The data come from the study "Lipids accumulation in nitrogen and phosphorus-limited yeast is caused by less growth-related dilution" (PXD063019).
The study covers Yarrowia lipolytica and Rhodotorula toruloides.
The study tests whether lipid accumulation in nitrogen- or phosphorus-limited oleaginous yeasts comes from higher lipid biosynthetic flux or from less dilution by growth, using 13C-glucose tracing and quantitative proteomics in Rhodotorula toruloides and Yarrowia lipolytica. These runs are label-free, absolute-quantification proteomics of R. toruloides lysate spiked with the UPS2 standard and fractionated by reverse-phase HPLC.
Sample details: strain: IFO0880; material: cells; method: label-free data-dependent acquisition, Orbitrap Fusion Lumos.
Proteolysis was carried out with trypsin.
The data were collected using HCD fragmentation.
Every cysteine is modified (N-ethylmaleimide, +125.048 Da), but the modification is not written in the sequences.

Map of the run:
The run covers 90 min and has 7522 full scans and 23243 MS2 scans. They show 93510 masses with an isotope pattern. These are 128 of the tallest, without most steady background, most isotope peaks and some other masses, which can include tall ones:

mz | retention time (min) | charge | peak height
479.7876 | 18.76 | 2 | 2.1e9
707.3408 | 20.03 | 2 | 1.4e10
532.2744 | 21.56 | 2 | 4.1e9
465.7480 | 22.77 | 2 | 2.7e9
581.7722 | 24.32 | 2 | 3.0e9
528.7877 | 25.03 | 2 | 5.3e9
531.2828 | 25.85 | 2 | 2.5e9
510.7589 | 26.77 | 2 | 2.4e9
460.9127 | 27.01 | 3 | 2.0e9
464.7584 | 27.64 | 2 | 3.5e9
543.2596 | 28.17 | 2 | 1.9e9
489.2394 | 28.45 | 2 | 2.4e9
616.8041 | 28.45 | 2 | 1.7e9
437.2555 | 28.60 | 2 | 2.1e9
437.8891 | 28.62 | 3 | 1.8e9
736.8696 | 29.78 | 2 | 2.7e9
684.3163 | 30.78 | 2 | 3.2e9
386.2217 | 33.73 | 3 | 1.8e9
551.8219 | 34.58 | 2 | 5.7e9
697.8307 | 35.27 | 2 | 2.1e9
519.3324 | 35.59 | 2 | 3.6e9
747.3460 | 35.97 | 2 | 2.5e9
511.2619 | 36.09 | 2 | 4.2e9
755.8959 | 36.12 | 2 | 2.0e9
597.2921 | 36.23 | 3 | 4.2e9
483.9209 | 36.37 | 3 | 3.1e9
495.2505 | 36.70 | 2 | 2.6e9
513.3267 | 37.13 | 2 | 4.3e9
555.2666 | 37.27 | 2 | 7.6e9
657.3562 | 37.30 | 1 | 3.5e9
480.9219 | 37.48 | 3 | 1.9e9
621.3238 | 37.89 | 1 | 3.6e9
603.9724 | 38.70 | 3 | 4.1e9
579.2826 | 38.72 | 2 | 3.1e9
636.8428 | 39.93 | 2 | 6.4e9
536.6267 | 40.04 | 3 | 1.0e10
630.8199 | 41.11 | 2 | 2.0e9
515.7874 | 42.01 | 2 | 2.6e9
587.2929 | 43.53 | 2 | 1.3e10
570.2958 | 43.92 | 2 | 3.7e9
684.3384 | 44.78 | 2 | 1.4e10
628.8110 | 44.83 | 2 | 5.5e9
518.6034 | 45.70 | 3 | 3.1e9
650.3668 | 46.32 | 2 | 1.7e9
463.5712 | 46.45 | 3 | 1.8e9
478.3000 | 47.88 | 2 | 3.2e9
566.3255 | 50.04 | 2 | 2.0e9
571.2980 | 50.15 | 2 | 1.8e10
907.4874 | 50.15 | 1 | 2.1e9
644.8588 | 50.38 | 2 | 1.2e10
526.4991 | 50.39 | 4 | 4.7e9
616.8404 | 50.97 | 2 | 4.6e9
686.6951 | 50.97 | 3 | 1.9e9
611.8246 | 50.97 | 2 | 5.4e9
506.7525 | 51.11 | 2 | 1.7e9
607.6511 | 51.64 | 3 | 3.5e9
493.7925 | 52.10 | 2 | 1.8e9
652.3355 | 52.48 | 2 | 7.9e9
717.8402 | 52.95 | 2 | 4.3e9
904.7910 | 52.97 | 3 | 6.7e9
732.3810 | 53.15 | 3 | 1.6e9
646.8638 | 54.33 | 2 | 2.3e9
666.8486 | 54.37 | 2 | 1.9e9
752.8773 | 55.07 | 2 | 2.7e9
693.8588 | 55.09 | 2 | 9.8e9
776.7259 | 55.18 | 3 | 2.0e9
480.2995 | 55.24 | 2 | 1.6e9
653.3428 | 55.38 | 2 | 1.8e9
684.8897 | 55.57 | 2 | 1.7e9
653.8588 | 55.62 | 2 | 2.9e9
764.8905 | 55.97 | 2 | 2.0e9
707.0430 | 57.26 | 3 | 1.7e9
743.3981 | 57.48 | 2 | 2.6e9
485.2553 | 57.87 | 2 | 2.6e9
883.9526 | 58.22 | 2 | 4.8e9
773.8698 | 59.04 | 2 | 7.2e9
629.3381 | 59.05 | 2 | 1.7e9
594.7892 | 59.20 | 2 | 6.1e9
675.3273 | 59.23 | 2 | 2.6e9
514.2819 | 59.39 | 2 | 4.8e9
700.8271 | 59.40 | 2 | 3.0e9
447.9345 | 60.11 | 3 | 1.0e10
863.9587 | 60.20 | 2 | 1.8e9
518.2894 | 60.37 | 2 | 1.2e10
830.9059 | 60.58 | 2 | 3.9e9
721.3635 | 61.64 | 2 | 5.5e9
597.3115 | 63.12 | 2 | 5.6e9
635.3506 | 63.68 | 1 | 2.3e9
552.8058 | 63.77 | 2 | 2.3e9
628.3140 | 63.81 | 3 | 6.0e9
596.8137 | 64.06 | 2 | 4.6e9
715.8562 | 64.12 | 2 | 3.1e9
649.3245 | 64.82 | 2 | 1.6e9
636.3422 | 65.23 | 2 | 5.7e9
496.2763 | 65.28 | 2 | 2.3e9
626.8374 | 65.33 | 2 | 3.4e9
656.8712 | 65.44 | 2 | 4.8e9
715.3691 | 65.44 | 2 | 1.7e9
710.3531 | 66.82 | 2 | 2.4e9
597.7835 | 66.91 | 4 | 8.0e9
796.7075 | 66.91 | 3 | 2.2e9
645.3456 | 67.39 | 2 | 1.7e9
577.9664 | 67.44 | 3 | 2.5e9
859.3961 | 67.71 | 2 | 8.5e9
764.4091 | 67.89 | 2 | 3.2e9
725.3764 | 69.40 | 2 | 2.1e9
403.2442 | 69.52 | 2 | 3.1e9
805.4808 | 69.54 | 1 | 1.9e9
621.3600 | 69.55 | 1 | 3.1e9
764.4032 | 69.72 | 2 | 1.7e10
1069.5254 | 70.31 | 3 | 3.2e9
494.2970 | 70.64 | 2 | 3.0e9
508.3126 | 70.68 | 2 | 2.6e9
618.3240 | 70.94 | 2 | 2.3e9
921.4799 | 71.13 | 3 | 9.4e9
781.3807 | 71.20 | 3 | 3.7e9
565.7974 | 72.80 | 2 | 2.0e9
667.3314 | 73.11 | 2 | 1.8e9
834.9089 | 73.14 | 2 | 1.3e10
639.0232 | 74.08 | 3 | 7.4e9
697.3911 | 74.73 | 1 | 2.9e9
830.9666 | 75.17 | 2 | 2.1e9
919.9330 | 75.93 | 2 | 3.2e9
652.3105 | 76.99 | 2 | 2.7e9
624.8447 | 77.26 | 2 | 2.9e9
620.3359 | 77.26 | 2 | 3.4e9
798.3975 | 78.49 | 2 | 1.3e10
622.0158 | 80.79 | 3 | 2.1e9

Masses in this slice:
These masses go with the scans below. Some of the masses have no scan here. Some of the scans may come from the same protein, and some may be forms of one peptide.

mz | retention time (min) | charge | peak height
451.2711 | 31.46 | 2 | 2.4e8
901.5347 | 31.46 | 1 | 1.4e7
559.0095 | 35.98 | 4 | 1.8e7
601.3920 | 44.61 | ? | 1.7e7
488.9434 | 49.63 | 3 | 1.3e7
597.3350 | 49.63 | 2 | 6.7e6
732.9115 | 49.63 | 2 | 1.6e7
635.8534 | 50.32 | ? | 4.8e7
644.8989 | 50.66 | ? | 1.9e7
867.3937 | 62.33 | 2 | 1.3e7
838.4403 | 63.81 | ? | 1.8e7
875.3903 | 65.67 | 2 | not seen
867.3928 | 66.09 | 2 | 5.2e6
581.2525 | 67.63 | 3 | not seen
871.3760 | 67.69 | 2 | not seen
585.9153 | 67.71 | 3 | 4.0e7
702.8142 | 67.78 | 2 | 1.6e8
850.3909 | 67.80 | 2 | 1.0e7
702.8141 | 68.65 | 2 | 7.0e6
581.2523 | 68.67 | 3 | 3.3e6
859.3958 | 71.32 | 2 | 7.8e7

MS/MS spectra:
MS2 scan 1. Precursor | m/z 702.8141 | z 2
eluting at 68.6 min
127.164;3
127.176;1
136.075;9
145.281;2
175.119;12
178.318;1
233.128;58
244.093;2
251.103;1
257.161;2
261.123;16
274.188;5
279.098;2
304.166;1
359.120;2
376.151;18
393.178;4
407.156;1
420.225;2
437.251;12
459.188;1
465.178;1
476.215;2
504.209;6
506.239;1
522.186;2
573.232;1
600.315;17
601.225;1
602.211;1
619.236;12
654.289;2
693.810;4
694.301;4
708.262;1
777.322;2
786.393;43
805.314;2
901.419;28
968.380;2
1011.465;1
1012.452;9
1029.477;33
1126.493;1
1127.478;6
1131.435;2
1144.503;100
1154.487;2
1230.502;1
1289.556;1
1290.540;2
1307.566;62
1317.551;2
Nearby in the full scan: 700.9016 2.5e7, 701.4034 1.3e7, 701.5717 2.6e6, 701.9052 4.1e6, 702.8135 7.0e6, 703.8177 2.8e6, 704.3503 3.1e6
Proposed peptide: PYDQDWYYVR
Conf.: 99%
Source protein: BY PROTMAP: gi|472581449|gb|EMS19183.1| 40S ribosomal protein s19 [Rhodosporidium toruloides NP11] gi|647397100|emb|CDR39868.1| RHTO0S04e11188g1_1 [Rhodosporidium toruloides] (FGENESH: predicted gene_8.452, A0A0K3CNI1)
Fragment assignments: 1144.503 = y8+ | 1307.566 = y9+ | 233.128 = a2+ | 786.393 = y5+ | 1029.477 = y7+ | 901.419 = y6+ | 376.151 = b3+ | 600.315 = y4+ | 261.123 = b2+ | 437.251 = y3+ | 619.236 = b5+ | 175.119 = y1+ | 1012.452 = y7-NH3+ | 136.075 = Y immonium | 1127.478 = y8-NH3+ | 504.209 = b4+ | 274.188 = y2+ | 694.301 = prec-NH3++ | 693.810 = prec-H2O++ | 1290.540 = y9-NH3+ | 654.289 = y9++ | 968.380 = b7+ | 420.225 = y3-NH3+ | 805.314 = b6+ | 244.093 = int DQ | 476.215 = a4+ | 279.098 = int YD | 359.120 = int DQD | 522.186 = int YDQD | 777.322 = a6+ | 1131.435 = b8+ | 257.161 = y2-NH3+ | 1289.556 = y9-H2O+ | 1126.493 = y8-H2O+ | 601.225 = b5-H2O+ | 602.211 = b5-NH3+ | 407.156 = int YDQ | 506.239 = y7-H2O++ | 1011.465 = y7-H2O+ | 1230.502 = b9+ | 465.178 = int DWY | 251.103 = int YD-CO

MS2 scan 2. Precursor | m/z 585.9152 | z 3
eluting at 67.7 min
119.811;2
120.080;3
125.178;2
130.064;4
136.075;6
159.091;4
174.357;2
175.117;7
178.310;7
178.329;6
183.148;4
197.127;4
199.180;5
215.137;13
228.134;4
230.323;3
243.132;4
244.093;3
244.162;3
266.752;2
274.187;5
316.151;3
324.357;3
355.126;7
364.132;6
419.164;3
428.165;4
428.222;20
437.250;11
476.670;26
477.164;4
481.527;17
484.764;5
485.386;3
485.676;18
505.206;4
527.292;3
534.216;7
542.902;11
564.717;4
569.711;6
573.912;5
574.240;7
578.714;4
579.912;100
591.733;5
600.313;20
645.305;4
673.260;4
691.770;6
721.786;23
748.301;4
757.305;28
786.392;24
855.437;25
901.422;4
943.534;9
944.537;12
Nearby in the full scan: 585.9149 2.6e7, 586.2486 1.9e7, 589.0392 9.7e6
Compared with scan 1, this peptide measures about 351.11 Da heavier. The peaks in common include that scan's y1+, y2+, y3+, y4+, y5+ and y6+.
Proposed peptide: ELAPYDQDWYYVR with a calcium ion in place of two protons (+37.947 Da) (unlocalised)
Conf.: 90%
Source protein: BY PROTMAP: gi|472581449|gb|EMS19183.1| 40S ribosomal protein s19 [Rhodosporidium toruloides NP11] gi|647397100|emb|CDR39868.1| RHTO0S04e11188g1_1 [Rhodosporidium toruloides] (FGENESH: predicted gene_8.452, A0A0K3CNI1)
Fragment assignments: 579.912 = prec-H2O+++ | 757.305 = y11++ | 786.392 = y5+ | 721.786 = y10++ | 600.313 = y4+ | 481.527 = y10+++ | 215.137 = a2+ | 437.250 = y3+ | 542.902 = y12+++ | 175.117 = y1+ | 136.075 = Y immonium | 591.733 = y8++ | 274.187 = y2+ | 748.301 = y11-H2O++ | 505.206 = y11+++ | 673.260 = y9++ | 159.091 = W immonium | 901.422 = y6+ | 243.132 = b2+ | 244.093 = int QD

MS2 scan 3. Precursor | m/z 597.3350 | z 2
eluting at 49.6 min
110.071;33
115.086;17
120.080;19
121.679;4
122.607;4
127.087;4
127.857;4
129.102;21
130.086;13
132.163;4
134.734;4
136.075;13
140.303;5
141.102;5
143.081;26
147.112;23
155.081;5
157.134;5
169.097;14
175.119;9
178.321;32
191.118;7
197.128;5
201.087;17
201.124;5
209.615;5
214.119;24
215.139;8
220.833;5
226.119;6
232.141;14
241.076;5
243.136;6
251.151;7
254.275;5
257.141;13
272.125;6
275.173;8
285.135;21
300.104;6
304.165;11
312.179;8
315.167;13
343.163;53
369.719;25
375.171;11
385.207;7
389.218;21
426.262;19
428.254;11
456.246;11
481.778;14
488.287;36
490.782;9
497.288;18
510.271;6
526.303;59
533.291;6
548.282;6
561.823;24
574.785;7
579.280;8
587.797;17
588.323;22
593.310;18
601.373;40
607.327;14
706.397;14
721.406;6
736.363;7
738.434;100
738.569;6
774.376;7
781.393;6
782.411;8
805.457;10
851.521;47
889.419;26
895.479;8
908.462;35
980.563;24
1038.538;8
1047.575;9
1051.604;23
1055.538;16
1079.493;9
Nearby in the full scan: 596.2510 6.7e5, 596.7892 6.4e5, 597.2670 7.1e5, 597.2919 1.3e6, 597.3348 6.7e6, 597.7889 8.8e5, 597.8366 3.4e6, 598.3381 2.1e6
Proposed peptide: AAAEIHLVNGAK
Conf.: 99%
Source protein: Long-chain-alcohol oxidase (FGENESH: predicted gene_12.167, A0A0K3CSI3)
Fragment assignments: 738.434 = y7+ | 526.303 = y10++ | 343.163 = b4+ | 851.521 = y8+ | 601.373 = y6+ | 488.287 = y5+ | 110.071 = H immonium | 143.081 = b2+ | 369.719 = y7++ | 980.563 = y9+ | 561.823 = y11++ | 214.119 = b3+ | 147.112 = y1+ | 1051.604 = y10+ | 588.323 = prec-H2O++ | 389.218 = y4+ | 129.102 = y1-H2O+ | 426.262 = y8++ | 593.310 = b6+ | 201.087 = int AE | 115.086 = a2+ | 706.397 = b7+ | 481.778 = y9-H2O++ | 130.086 = y1-NH3+ | 315.167 = a4+ | 428.254 = a5+ | 456.246 = b5+ | 805.457 = b8+ | 490.782 = y9++ | 1047.575 = b11+ | 275.173 = y3+ | 215.139 = int EI-CO | 251.151 = int IH | 721.406 = y7-NH3+ | 243.136 = int EI | 272.125 = int AAE | 201.124 = y2-NH3+

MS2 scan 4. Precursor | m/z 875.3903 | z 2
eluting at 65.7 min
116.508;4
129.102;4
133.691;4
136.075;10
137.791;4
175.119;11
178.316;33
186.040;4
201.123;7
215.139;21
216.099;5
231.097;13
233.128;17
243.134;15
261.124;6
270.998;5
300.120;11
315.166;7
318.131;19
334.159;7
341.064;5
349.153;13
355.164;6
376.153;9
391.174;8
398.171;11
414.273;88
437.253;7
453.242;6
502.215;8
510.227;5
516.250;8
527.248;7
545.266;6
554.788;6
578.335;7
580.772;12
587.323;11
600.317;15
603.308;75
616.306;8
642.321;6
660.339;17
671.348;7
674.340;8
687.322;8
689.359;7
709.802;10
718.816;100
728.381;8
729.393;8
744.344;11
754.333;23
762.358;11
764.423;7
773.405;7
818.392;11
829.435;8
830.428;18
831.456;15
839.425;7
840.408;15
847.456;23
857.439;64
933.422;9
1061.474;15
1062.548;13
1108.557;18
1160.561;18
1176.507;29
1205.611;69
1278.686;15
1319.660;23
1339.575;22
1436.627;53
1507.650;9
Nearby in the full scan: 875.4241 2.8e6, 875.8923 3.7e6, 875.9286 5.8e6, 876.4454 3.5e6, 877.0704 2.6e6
Relative to scan 2, the neutral mass is about 5.96 Da lighter. The peaks in common include scan 2's b2+, y1+, y3+ and y4+. Moved by the same mass, divided by the ion's charge: scan 2's y10++ to 718.816, y11++ to 754.333.
Proposed peptide: ELAPYDQDW[+31.9898]YYVR
Conf.: 90%
Source protein: BY PROTMAP: gi|472581449|gb|EMS19183.1| 40S ribosomal protein s19 [Rhodosporidium toruloides NP11] gi|647397100|emb|CDR39868.1| RHTO0S04e11188g1_1 [Rhodosporidium toruloides] (FGENESH: predicted gene_8.452, A0A0K3CNI1)
Fragment assignments: 718.816 = y10++ | 1436.627 = y10+ | 1176.507 = y8+ | 754.333 = y11++ | 1339.575 = y9+ | 215.139 = a2+ | 1061.474 = y7+ | 243.134 = b2+ | 600.317 = y4+ | 818.392 = y5+ | 175.119 = y1+ | 709.802 = y10-H2O++ | 136.075 = Y immonium | 1507.650 = y11+ | 376.153 = int PYD | 933.422 = y6+ | 437.253 = y3+

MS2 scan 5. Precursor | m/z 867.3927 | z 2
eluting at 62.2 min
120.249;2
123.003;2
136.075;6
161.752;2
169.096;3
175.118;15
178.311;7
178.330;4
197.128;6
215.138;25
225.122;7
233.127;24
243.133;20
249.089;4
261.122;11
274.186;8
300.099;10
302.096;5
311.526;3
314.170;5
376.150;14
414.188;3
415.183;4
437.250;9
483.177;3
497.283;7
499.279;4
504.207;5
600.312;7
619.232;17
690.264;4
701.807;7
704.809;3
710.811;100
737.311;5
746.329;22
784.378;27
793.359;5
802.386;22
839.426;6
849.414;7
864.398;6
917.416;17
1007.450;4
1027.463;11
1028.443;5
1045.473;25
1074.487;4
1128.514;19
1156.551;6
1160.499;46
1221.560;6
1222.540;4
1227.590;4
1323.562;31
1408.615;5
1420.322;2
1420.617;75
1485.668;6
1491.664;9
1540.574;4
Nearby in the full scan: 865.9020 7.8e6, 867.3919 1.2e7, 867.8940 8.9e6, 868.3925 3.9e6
Relative to scan 4, this peptide measures about 16.00 Da lighter. The peaks in common include scan 4's b2+, y1+, y3+ and y4+. Moved by the same mass: that scan's y5+ to 802.386, y6+ to 917.416, y7+ to 1045.473, y8+ to 1160.499, y9+ to 1323.562.
Proposed peptide: ELAPYDQDW[+15.9949]YYVR
Conf.: 90%
Source protein: BY PROTMAP: gi|472581449|gb|EMS19183.1| 40S ribosomal protein s19 [Rhodosporidium toruloides NP11] gi|647397100|emb|CDR39868.1| RHTO0S04e11188g1_1 [Rhodosporidium toruloides] (FGENESH: predicted gene_8.452, A0A0K3CNI1)
Fragment assignments: 710.811 = y10++ | 1420.617 = y10+ | 1160.499 = y8+ | 1323.562 = y9+ | 215.138 = a2+ | 1045.473 = y7+ | 233.127 = int PY-CO | 746.329 = y11++ | 802.386 = y5+ | 243.133 = b2+ | 917.416 = y6+ | 619.232 = int PYDQD | 175.118 = y1+ | 376.150 = int PYD | 1027.463 = y7-H2O+ | 261.122 = int PY | 1491.664 = y11+ | 437.250 = y3+ | 274.186 = y2+ | 701.807 = y10-H2O++ | 600.312 = y4+ | 225.122 = b2-H2O+ | 136.075 = Y immonium | 1028.443 = y7-NH3+ | 314.170 = b3+ | 504.207 = int PYDQ | 169.096 = int AP

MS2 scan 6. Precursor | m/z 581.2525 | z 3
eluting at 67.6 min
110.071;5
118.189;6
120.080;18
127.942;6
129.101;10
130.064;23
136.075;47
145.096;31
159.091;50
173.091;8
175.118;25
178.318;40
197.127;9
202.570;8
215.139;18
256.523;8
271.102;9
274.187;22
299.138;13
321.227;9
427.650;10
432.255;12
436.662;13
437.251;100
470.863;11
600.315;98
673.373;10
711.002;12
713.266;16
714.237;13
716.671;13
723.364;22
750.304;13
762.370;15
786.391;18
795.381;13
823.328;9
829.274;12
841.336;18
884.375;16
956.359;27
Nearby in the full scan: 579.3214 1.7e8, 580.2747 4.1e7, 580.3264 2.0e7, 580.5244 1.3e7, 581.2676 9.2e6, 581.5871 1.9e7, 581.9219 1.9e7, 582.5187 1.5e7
Relative to scan 5, the neutral mass is about 7.96 Da heavier. Recurring here: scan 5's y1+, y2+, y3+ and y4+. Moved by the same mass, divided by the ion's charge: that scan's y11++ to 750.304.
Proposed peptide: ELAPYDQDWYYVR and an aluminium ion in place of three protons (+23.958 Da), position not fixed by the fragments
Conf.: 90%
Source protein: BY PROTMAP: gi|472581449|gb|EMS19183.1| 40S ribosomal protein s19 [Rhodosporidium toruloides NP11] gi|647397100|emb|CDR39868.1| RHTO0S04e11188g1_1 [Rhodosporidium toruloides] (FGENESH: predicted gene_8.452, A0A0K3CNI1)
Fragment assignments: 437.251 = y3+ | 600.315 = y4+ | 159.091 = W immonium | 136.075 = Y immonium | 956.359 = b8+ | 175.118 = y1+ | 274.187 = y2+ | 786.391 = y5+ | 841.336 = b7+ | 215.139 = a2+ | 713.266 = b6+ | 750.304 = y11++ | 829.274 = int PYD[+23.9581]QDW | 823.328 = b7-H2O+

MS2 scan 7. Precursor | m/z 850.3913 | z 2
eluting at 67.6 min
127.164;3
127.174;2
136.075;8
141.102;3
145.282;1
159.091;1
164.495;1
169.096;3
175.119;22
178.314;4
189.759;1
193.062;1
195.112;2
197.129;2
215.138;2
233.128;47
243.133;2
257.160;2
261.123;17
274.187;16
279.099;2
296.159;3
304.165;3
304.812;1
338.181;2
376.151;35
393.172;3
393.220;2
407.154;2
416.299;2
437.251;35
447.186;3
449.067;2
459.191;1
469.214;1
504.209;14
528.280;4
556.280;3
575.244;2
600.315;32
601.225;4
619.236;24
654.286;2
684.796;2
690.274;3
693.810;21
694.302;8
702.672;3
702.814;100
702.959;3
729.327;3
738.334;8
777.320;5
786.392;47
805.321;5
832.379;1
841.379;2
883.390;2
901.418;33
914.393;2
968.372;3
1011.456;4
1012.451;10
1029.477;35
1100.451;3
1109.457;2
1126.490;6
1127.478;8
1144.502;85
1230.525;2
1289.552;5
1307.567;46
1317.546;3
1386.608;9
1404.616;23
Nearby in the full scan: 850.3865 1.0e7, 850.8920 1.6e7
Compared with scan 5, this peptide measures about 34.00 Da lighter. The peaks in common include scan 5's y1+, y2+, y3+ and y4+.
Proposed peptide: [-18.0106]-ELAPYDQDWYYVR
Conf.: 65%
Source protein: BY PROTMAP: gi|472581449|gb|EMS19183.1| 40S ribosomal protein s19 [Rhodosporidium toruloides NP11] gi|647397100|emb|CDR39868.1| RHTO0S04e11188g1_1 [Rhodosporidium toruloides] (FGENESH: predicted gene_8.452, A0A0K3CNI1), if the peptide is right
Fragment assignments: 702.814 = y10++ | 1144.502 = y8+ | 786.392 = y5+ | 233.128 = int PY-CO | 1307.567 = y9+ | 376.151 = int PYD | 1029.477 = y7+ | 437.251 = y3+ | 901.418 = y6+ | 600.315 = y4+ | 619.236 = int PYDQD | 1404.616 = y10+ | 175.119 = y1+ | 693.810 = y10-H2O++ | 261.123 = int PY | 274.187 = y2+ | 504.209 = int PYDQ | 1012.451 = y7-NH3+ | 1386.608 = y10-H2O+ | 738.334 = y11++ | 694.302 = y10-NH3++ | 136.075 = Y immonium | 1127.478 = y8-NH3+ | 1126.490 = y8-H2O+ | 1289.552 = y9-H2O+ | 528.280 = a5+ | 1011.456 = y7-H2O+ | 447.186 = int APYD | 556.280 = b5+ | 141.102 = int AP-CO | 729.327 = y11-H2O++ | 296.159 = b3+ | 169.096 = int AP | 654.286 = y9++ | 197.129 = a2+ | 279.099 = int YD | 841.379 = prec-H2O++ | 914.393 = b8+ | 407.154 = int YDQ | 257.160 = y2-NH3+ | 159.091 = W immonium

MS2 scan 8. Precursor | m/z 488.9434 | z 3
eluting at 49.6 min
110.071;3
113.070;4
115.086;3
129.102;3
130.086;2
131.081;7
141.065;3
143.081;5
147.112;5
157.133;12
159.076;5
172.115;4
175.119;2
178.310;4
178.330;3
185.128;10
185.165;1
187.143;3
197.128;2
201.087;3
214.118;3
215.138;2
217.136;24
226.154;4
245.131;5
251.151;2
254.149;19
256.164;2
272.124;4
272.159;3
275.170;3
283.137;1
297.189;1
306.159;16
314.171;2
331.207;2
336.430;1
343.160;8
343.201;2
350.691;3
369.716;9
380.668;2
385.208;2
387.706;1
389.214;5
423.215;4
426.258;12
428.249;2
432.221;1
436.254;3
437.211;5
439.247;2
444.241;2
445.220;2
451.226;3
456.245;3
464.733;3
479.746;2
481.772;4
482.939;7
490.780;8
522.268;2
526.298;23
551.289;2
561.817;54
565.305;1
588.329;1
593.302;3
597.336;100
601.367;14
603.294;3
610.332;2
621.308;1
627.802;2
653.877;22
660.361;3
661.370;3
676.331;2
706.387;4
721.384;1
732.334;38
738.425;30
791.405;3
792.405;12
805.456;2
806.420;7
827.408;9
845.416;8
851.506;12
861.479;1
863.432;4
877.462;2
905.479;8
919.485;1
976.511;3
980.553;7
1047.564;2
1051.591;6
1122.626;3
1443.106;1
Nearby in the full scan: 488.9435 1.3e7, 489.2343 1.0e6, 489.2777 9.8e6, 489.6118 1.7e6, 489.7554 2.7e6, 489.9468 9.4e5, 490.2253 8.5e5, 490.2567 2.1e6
Against scan 3, the neutral mass is about 271.15 Da heavier. The two peak together, so the shorter may have broken off the longer in the ion source. The peaks in common include scan 3's y7++, y8+, y8++, y9+, y9++, y10+, y10++ and y11++.
Proposed peptide: GTIAAAEIHLVNGAK
Conf.: 99%
Source protein: Long-chain-alcohol oxidase (FGENESH: predicted gene_12.167, A0A0K3CSI3)
Fragment assignments: 597.336 = y12++ | 561.817 = y11++ | 738.425 = y7+ | 526.298 = y10++ | 653.877 = y13++ | 254.149 = b3-H2O+ | 601.367 = y6+ | 157.133 = int IA-CO | 851.506 = y8+ | 426.258 = y8++ | 185.128 = int IA | 369.716 = y7++ | 343.160 = int AAAE | 490.780 = y9++ | 482.939 = prec-H2O+++ | 131.081 = a2+ | 980.553 = y9+ | 1051.591 = y10+ | 143.081 = int AA | 159.076 = b2+ | 389.214 = y4+ | 147.112 = y1+ | 481.772 = y9-H2O++ | 272.124 = int AAE | 129.102 = y1-H2O+ | 201.087 = int AE | 115.086 = int AA-CO | 110.071 = H immonium | 141.065 = b2-H2O+ | 187.143 = int TI-CO | 275.170 = y3+ | 1122.626 = y11+ | 214.118 = int VN | 436.254 = y13+++ | 272.159 = b3+ | 130.086 = y1-NH3+ | 197.128 = int TI-H2O | 256.164 = int IAA | 385.208 = int AAEI | 215.138 = int TI | 343.201 = b4+ | 251.151 = int IH | 314.171 = int AEI | 588.329 = y12-H2O++

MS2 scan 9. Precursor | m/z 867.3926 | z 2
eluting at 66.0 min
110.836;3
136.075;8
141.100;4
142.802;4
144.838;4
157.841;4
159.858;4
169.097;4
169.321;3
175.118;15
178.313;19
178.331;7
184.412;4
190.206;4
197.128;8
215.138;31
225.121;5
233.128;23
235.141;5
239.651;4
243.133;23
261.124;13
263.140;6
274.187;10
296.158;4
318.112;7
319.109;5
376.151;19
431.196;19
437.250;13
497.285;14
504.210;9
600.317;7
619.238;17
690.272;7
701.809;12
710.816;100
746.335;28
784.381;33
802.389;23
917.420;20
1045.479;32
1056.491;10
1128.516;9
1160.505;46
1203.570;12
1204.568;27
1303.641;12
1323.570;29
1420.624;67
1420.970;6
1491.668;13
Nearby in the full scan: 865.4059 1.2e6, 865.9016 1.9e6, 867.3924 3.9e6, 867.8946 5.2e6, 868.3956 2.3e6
Same precursor as scan 5, but 4 min later. The peaks in common include scan 5's y6+, y7+, y8+, y9+, y10+, y10++, y11+ and y11++.
Proposed peptide: ELAPYDQDW[+15.9949]YYVR
Conf.: 90%
Source protein: BY PROTMAP: gi|472581449|gb|EMS19183.1| 40S ribosomal protein s19 [Rhodosporidium toruloides NP11] gi|647397100|emb|CDR39868.1| RHTO0S04e11188g1_1 [Rhodosporidium toruloides] (FGENESH: predicted gene_8.452, A0A0K3CNI1)
Fragment assignments: 710.816 = y10++ | 1420.624 = y10+ | 1160.505 = y8+ | 1045.479 = y7+ | 215.138 = a2+ | 1323.570 = y9+ | 746.335 = y11++ | 802.389 = y5+ | 243.133 = b2+ | 233.128 = int PY-CO | 917.420 = y6+ | 376.151 = int PYD | 619.238 = int PYDQD | 175.118 = y1+ | 261.124 = int PY | 1491.668 = y11+ | 437.250 = y3+ | 701.809 = y10-H2O++ | 274.187 = y2+ | 504.210 = int PYDQ | 136.075 = Y immonium | 600.317 = y4+ | 318.112 = int DW[+15.9949] | 263.140 = int YV | 225.121 = b2-H2O+ | 296.158 = b3-H2O+ | 169.097 = int AP

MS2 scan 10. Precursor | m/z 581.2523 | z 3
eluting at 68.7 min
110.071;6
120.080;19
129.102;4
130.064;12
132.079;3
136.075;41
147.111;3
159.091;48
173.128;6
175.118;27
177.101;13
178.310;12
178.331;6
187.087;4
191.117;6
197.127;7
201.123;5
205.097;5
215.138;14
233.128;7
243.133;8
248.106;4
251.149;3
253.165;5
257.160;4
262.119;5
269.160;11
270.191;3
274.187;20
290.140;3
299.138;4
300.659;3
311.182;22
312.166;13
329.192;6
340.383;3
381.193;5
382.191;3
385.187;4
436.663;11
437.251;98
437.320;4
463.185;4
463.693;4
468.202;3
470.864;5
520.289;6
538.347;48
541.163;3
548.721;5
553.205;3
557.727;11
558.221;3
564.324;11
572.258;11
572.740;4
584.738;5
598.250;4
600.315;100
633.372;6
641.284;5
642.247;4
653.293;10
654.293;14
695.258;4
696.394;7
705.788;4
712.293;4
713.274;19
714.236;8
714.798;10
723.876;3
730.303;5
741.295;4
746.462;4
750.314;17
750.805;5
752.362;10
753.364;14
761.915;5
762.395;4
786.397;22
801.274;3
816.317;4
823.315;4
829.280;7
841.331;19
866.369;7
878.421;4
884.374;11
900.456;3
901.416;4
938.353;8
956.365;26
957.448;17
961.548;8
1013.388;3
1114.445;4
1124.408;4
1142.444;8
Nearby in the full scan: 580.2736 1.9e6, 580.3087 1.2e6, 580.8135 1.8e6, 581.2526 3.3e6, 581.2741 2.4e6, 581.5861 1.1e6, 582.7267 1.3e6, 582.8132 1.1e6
Same precursor as scan 6. Recurring here: scan 6's b7+, b8+, y1+, y2+, y3+, y4+, y5+ and y11++.
Proposed peptide: ELAPYDQDWYYVR and an aluminium ion in place of three protons (+23.958 Da), position not fixed by the fragments
Conf.: 90%
Source protein: BY PROTMAP: gi|472581449|gb|EMS19183.1| 40S ribosomal protein s19 [Rhodosporidium toruloides NP11] gi|647397100|emb|CDR39868.1| RHTO0S04e11188g1_1 [Rhodosporidium toruloides] (FGENESH: predicted gene_8.452, A0A0K3CNI1)
Fragment assignments: 600.315 = y4+ | 437.251 = y3+ | 159.091 = W immonium | 136.075 = Y immonium | 175.118 = y1+ | 956.365 = b8+ | 786.397 = y5+ | 274.187 = y2+ | 713.274 = b6+ | 841.331 = b7+ | 750.314 = y11++ | 215.138 = a2+ | 714.798 = y10++ | 938.353 = b8-H2O+ | 243.133 = b2+ | 1142.444 = b9+ | 829.280 = int PYD[+23.9581]QDW | 584.738 = y8++ | 901.416 = y6+ | 823.315 = b7-H2O+ | 741.295 = y11-H2O++ | 257.160 = y2-NH3+ | 705.788 = y10-H2O++ | 695.258 = b6-H2O+ | 1124.408 = b9-H2O+ | 385.187 = y5-NH3++ | 1114.445 = a9+ | 300.659 = y4++

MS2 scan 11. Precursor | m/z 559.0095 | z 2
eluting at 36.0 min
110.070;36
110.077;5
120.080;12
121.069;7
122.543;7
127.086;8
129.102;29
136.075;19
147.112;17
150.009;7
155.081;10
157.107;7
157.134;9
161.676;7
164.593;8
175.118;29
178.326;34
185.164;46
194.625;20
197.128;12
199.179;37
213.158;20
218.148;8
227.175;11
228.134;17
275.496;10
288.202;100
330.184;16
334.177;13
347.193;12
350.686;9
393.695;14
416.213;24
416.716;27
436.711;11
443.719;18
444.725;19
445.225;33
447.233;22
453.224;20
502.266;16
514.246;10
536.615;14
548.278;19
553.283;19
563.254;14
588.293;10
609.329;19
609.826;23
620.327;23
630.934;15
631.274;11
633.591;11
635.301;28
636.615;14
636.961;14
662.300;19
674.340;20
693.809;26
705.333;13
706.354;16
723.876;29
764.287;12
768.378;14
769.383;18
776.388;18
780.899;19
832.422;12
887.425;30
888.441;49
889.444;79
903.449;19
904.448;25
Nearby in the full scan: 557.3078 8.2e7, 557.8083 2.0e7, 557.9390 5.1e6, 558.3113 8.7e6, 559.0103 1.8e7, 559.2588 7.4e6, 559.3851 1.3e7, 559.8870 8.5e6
Proposed peptide: no confident match

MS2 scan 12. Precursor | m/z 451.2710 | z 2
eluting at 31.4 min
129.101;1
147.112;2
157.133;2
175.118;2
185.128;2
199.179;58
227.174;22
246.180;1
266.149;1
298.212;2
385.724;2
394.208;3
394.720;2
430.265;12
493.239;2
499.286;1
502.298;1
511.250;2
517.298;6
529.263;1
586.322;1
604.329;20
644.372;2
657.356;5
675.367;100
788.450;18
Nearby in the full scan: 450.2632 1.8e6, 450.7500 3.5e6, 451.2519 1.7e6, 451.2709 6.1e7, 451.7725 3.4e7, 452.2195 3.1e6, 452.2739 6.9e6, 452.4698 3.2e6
Proposed peptide: LLASSPSVK
Conf.: 99%
Source protein: Short-chain dehydrogenase/reductase SDR family protein (FGENESH: predicted gene_1.829, A0A0K3C7Y8)
Fragment assignments: 675.367 = y7+ | 199.179 = a2+ | 227.174 = b2+ | 604.329 = y6+ | 788.450 = y8+ | 430.265 = y4+ | 517.298 = y5+ | 657.356 = y7-H2O+ | 298.212 = b3+ | 185.128 = int LA | 157.133 = int LA-CO | 385.724 = y8-H2O++ | 147.112 = y1+ | 499.286 = y5-H2O+ | 129.101 = y1-H2O+ | 586.322 = y6-H2O+ | 246.180 = y2+

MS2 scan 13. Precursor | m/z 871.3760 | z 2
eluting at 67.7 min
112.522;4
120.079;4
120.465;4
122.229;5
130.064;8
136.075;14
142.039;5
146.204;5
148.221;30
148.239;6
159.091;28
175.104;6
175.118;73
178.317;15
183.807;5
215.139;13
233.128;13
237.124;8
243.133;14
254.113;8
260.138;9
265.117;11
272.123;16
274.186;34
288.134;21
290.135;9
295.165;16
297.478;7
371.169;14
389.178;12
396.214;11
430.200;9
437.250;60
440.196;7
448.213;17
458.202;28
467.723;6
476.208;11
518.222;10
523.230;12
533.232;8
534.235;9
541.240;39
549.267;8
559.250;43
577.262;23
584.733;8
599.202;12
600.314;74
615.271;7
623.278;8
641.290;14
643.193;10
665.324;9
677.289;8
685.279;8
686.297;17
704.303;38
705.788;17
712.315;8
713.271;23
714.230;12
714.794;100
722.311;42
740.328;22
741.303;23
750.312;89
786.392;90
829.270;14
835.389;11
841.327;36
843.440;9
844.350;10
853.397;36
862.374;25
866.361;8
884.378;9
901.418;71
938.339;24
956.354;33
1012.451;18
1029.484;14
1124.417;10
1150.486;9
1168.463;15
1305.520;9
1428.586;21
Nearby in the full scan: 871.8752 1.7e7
The same neutral mass as scan 6, at another charge and at about the same time. Recurring here: scan 6's b7+, b8+, y1+, y2+, y3+, y4+, y5+ and y11++.
Proposed peptide: ELAPYDQDWYYVR plus an aluminium ion in place of three protons (+23.958 Da), site not determined
Conf.: 90%
Source protein: BY PROTMAP: gi|472581449|gb|EMS19183.1| 40S ribosomal protein s19 [Rhodosporidium toruloides NP11] gi|647397100|emb|CDR39868.1| RHTO0S04e11188g1_1 [Rhodosporidium toruloides] (FGENESH: predicted gene_8.452, A0A0K3CNI1)
Fragment assignments: 714.794 = y10++ | 786.392 = y5+ | 750.312 = y11++ | 600.314 = y4+ | 175.118 = y1+ | 901.418 = y6+ | 437.250 = y3+ | 841.327 = b7+ | 274.186 = y2+ | 956.354 = b8+ | 159.091 = W immonium | 862.374 = prec-H2O++ | 938.339 = b8-H2O+ | 713.271 = b6+ | 741.303 = y11-H2O++ | 1428.586 = y10+ | 1012.451 = y7-NH3+ | 705.788 = y10-H2O++ | 1168.463 = y8+ | 829.270 = int PYD[+23.9581]QDW | 243.133 = b2+ | 1029.484 = y7+ | 136.075 = Y immonium | 215.139 = a2+ | 643.193 = int PYD[+23.9581]QD | 1124.417 = b9-H2O+ | 685.279 = a6+ | 584.733 = y8++

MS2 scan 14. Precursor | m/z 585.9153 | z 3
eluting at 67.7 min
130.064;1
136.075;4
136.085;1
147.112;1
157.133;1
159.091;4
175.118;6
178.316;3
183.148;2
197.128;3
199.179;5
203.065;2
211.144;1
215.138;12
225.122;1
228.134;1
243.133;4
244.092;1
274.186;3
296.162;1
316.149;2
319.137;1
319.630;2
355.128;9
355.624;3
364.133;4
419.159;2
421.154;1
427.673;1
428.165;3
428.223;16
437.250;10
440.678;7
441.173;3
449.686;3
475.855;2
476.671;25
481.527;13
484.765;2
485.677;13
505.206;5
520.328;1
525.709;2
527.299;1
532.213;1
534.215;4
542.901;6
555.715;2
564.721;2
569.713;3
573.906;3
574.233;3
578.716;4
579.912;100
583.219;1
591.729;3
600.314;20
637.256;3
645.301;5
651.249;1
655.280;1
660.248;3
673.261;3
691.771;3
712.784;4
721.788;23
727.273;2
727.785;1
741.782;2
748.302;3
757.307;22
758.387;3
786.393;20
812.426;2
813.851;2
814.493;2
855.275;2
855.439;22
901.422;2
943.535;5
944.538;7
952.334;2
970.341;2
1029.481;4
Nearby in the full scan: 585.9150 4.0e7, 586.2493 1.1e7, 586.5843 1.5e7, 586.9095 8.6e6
The same precursor as scan 2 and at about the same time. The peaks in common include that scan's y6+, y8++, y9++, y10++, y10+++, y11++, y11+++ and y12+++.
Proposed peptide: ELAPYDQDWYYVR and a calcium ion in place of two protons (+37.947 Da), position not fixed by the fragments
Conf.: 90%
Source protein: BY PROTMAP: gi|472581449|gb|EMS19183.1| 40S ribosomal protein s19 [Rhodosporidium toruloides NP11] gi|647397100|emb|CDR39868.1| RHTO0S04e11188g1_1 [Rhodosporidium toruloides] (FGENESH: predicted gene_8.452, A0A0K3CNI1)
Fragment assignments: 579.912 = prec-H2O+++ | 721.788 = y10++ | 757.307 = y11++ | 786.393 = y5+ | 600.314 = y4+ | 481.527 = y10+++ | 215.138 = a2+ | 437.250 = y3+ | 175.118 = y1+ | 542.901 = y12+++ | 505.206 = y11+++ | 136.075 = Y immonium | 243.133 = b2+ | 712.784 = y10-H2O++ | 159.091 = W immonium | 1029.481 = y7+ | 591.729 = y8++ | 748.302 = y11-H2O++ | 673.261 = y9++ | 274.186 = y2+ | 727.273 = b6+ | 813.851 = y12++ | 901.422 = y6+ | 970.341 = b8+ | 952.334 = b8-H2O+ | 225.122 = b2-H2O+ | 583.219 = y8-NH3++ | 244.092 = int QD | 296.162 = b3-H2O+

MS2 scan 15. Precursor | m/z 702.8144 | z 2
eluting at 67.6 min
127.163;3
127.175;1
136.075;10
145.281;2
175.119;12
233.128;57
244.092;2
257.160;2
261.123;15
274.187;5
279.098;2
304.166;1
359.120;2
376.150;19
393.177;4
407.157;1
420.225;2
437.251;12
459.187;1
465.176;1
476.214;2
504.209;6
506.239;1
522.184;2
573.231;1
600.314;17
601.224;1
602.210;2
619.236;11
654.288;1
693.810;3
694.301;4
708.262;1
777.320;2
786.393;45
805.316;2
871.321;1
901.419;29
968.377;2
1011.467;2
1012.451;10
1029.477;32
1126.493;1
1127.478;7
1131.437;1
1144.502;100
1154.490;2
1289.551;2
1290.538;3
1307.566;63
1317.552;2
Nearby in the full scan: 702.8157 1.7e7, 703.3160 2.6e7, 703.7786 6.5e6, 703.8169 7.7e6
Same precursor as scan 1. The peaks in common include scan 1's y3+, y4+, y5+, y6+, y7+, y8+, y9+ and y9++.
Proposed peptide: PYDQDWYYVR
Conf.: 99%
Source protein: BY PROTMAP: gi|472581449|gb|EMS19183.1| 40S ribosomal protein s19 [Rhodosporidium toruloides NP11] gi|647397100|emb|CDR39868.1| RHTO0S04e11188g1_1 [Rhodosporidium toruloides] (FGENESH: predicted gene_8.452, A0A0K3CNI1)
Fragment assignments: 1144.502 = y8+ | 1307.566 = y9+ | 233.128 = a2+ | 786.393 = y5+ | 1029.477 = y7+ | 901.419 = y6+ | 376.150 = b3+ | 600.314 = y4+ | 261.123 = b2+ | 437.251 = y3+ | 175.119 = y1+ | 619.236 = b5+ | 136.075 = Y immonium | 1012.451 = y7-NH3+ | 1127.478 = y8-NH3+ | 504.209 = b4+ | 274.187 = y2+ | 694.301 = prec-NH3++ | 693.810 = prec-H2O++ | 1290.538 = y9-NH3+ | 968.377 = b7+ | 805.316 = b6+ | 244.092 = int DQ | 359.120 = int DQD | 420.225 = y3-NH3+ | 522.184 = int YDQD | 476.214 = a4+ | 279.098 = int YD | 777.320 = a6+ | 1011.467 = y7-H2O+ | 257.160 = y2-NH3+ | 602.210 = b5-NH3+ | 1289.551 = y9-H2O+ | 1126.493 = y8-H2O+ | 601.224 = b5-H2O+ | 654.288 = y9++ | 1131.437 = b8+ | 506.239 = y7-H2O++ | 407.157 = int YDQ | 465.176 = int DWY

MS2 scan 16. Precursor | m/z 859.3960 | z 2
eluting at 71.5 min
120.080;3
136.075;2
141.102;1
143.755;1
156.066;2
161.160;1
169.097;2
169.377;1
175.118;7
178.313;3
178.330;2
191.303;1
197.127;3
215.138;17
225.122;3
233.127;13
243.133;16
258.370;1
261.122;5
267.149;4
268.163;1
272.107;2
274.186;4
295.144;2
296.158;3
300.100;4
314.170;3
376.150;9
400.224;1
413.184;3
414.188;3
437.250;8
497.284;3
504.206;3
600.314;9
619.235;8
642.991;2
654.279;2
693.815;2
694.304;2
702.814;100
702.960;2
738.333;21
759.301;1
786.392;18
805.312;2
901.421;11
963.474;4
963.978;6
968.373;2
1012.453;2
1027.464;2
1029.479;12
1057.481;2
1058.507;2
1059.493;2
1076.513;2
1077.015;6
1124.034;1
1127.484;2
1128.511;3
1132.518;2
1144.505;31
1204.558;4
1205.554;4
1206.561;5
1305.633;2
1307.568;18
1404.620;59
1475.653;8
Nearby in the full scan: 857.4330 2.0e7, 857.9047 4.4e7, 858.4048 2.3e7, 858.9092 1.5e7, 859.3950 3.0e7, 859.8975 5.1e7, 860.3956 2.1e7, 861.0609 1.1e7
Compared with scan 9, the neutral mass is about 15.99 Da lighter. Shared peaks include scan 9's b2+, y1+, y2+, y3+ and y4+. Moved by the same mass: scan 9's y5+ to 786.392, y6+ to 901.421, y7+ to 1029.479, y8+ to 1144.505, y9+ to 1307.568.
Proposed peptide: ELAPYDQDWYYVR
Conf.: 99%
Source protein: BY PROTMAP: gi|472581449|gb|EMS19183.1| 40S ribosomal protein s19 [Rhodosporidium toruloides NP11] gi|647397100|emb|CDR39868.1| RHTO0S04e11188g1_1 [Rhodosporidium toruloides] (FGENESH: predicted gene_8.452, A0A0K3CNI1)
Fragment assignments: 702.814 = y10++ | 1404.620 = y10+ | 1144.505 = y8+ | 738.333 = y11++ | 1307.568 = y9+ | 786.392 = y5+ | 215.138 = a2+ | 243.133 = b2+ | 233.127 = int PY-CO | 1029.479 = y7+ | 901.421 = y6+ | 376.150 = int PYD | 600.314 = y4+ | 1475.653 = y11+ | 437.250 = y3+ | 619.235 = int PYDQD | 175.118 = y1+ | 261.122 = int PY | 274.186 = y2+ | 314.170 = b3+ | 225.122 = b2-H2O+ | 296.158 = b3-H2O+ | 504.206 = int PYDQ | 694.304 = y10-NH3++ | 1012.453 = y7-NH3+ | 136.075 = Y immonium | 169.097 = int AP | 693.815 = y10-H2O++ | 1127.484 = y8-NH3+ | 805.312 = int PYDQDW | 654.279 = y9++ | 141.102 = int AP-CO

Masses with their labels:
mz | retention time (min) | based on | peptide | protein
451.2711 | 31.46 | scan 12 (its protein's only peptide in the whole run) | LLASSPSVK | Short-chain dehydrogenase/reductase SDR family protein (A0A0K3C7Y8) (rests on one peptide)
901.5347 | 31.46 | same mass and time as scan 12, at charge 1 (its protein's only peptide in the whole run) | LLASSPSVK | Short-chain dehydrogenase/reductase SDR family protein (A0A0K3C7Y8) (rests on one peptide)
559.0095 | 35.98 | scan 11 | unknown | -
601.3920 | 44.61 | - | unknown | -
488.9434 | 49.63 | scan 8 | GTIAAAEIHLVNGAK | Long-chain-alcohol oxidase (A0A0K3CSI3)
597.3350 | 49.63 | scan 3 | AAAEIHLVNGAK | Long-chain-alcohol oxidase (A0A0K3CSI3)
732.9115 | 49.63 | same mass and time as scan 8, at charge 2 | GTIAAAEIHLVNGAK | Long-chain-alcohol oxidase (A0A0K3CSI3)
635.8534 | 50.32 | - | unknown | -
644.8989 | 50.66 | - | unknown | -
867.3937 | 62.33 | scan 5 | ELAPYDQDW[+15.9949]YYVR | BY PROTMAP: gi|472581449|gb|EMS19183.1| 40S ribosomal protein s19 [Rhodosporidium toruloides NP11] gi|647397100|emb|CDR39868.1| RHTO0S04e11188g1_1 [Rhodosporidium toruloides] (A0A0K3CNI1)
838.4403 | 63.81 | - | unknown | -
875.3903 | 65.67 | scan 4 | ELAPYDQDW[+31.9898]YYVR | BY PROTMAP: gi|472581449|gb|EMS19183.1| 40S ribosomal protein s19 [Rhodosporidium toruloides NP11] gi|647397100|emb|CDR39868.1| RHTO0S04e11188g1_1 [Rhodosporidium toruloides] (A0A0K3CNI1)
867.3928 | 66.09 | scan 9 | ELAPYDQDW[+15.9949]YYVR | BY PROTMAP: gi|472581449|gb|EMS19183.1| 40S ribosomal protein s19 [Rhodosporidium toruloides NP11] gi|647397100|emb|CDR39868.1| RHTO0S04e11188g1_1 [Rhodosporidium toruloides] (A0A0K3CNI1)
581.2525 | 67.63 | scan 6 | ELAPYDQDWYYVR + an aluminium ion in place of three protons (+23.958 Da) (site open) | BY PROTMAP: gi|472581449|gb|EMS19183.1| 40S ribosomal protein s19 [Rhodosporidium toruloides NP11] gi|647397100|emb|CDR39868.1| RHTO0S04e11188g1_1 [Rhodosporidium toruloides] (A0A0K3CNI1)
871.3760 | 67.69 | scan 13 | ELAPYDQDWYYVR and an aluminium ion in place of three protons (+23.958 Da), position not fixed by the fragments | BY PROTMAP: gi|472581449|gb|EMS19183.1| 40S ribosomal protein s19 [Rhodosporidium toruloides NP11] gi|647397100|emb|CDR39868.1| RHTO0S04e11188g1_1 [Rhodosporidium toruloides] (A0A0K3CNI1)
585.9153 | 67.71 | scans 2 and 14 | ELAPYDQDWYYVR plus a calcium ion in place of two protons (+37.947 Da), site not determined | BY PROTMAP: gi|472581449|gb|EMS19183.1| 40S ribosomal protein s19 [Rhodosporidium toruloides NP11] gi|647397100|emb|CDR39868.1| RHTO0S04e11188g1_1 [Rhodosporidium toruloides] (A0A0K3CNI1)
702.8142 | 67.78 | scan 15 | PYDQDWYYVR | BY PROTMAP: gi|472581449|gb|EMS19183.1| 40S ribosomal protein s19 [Rhodosporidium toruloides NP11] gi|647397100|emb|CDR39868.1| RHTO0S04e11188g1_1 [Rhodosporidium toruloides] (A0A0K3CNI1)
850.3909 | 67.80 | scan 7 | [-18.0106]-ELAPYDQDWYYVR (uncertain) | BY PROTMAP: gi|472581449|gb|EMS19183.1| 40S ribosomal protein s19 [Rhodosporidium toruloides NP11] gi|647397100|emb|CDR39868.1| RHTO0S04e11188g1_1 [Rhodosporidium toruloides] (A0A0K3CNI1), if the peptide is right
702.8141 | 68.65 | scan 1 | PYDQDWYYVR | BY PROTMAP: gi|472581449|gb|EMS19183.1| 40S ribosomal protein s19 [Rhodosporidium toruloides NP11] gi|647397100|emb|CDR39868.1| RHTO0S04e11188g1_1 [Rhodosporidium toruloides] (A0A0K3CNI1)
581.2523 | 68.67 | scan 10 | ELAPYDQDWYYVR with an aluminium ion in place of three protons (+23.958 Da) (unlocalised) | BY PROTMAP: gi|472581449|gb|EMS19183.1| 40S ribosomal protein s19 [Rhodosporidium toruloides NP11] gi|647397100|emb|CDR39868.1| RHTO0S04e11188g1_1 [Rhodosporidium toruloides] (A0A0K3CNI1)
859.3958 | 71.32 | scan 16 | ELAPYDQDWYYVR | BY PROTMAP: gi|472581449|gb|EMS19183.1| 40S ribosomal protein s19 [Rhodosporidium toruloides NP11] gi|647397100|emb|CDR39868.1| RHTO0S04e11188g1_1 [Rhodosporidium toruloides] (A0A0K3CNI1)

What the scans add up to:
- Scans 1, 2, 4, 5, 6, 9, 10, 13, 14, 15 and 16: 2 peptides of BY PROTMAP: gi|472581449|gb|EMS19183.1| 40S ribosomal protein s19 [Rhodosporidium toruloides NP11] gi|647397100|emb|CDR39868.1| RHTO0S04e11188g1_1 [Rhodosporidium toruloides] (FGENESH: predicted gene_8.452, A0A0K3CNI1). These scans cover residues 42-54 of its 148 residues. Scan 7 may belong here too.
- Scans 3 and 8: 2 peptides of Long-chain-alcohol oxidase (FGENESH: predicted gene_12.167, A0A0K3CSI3). These scans cover residues 583-597 of its 721 residues.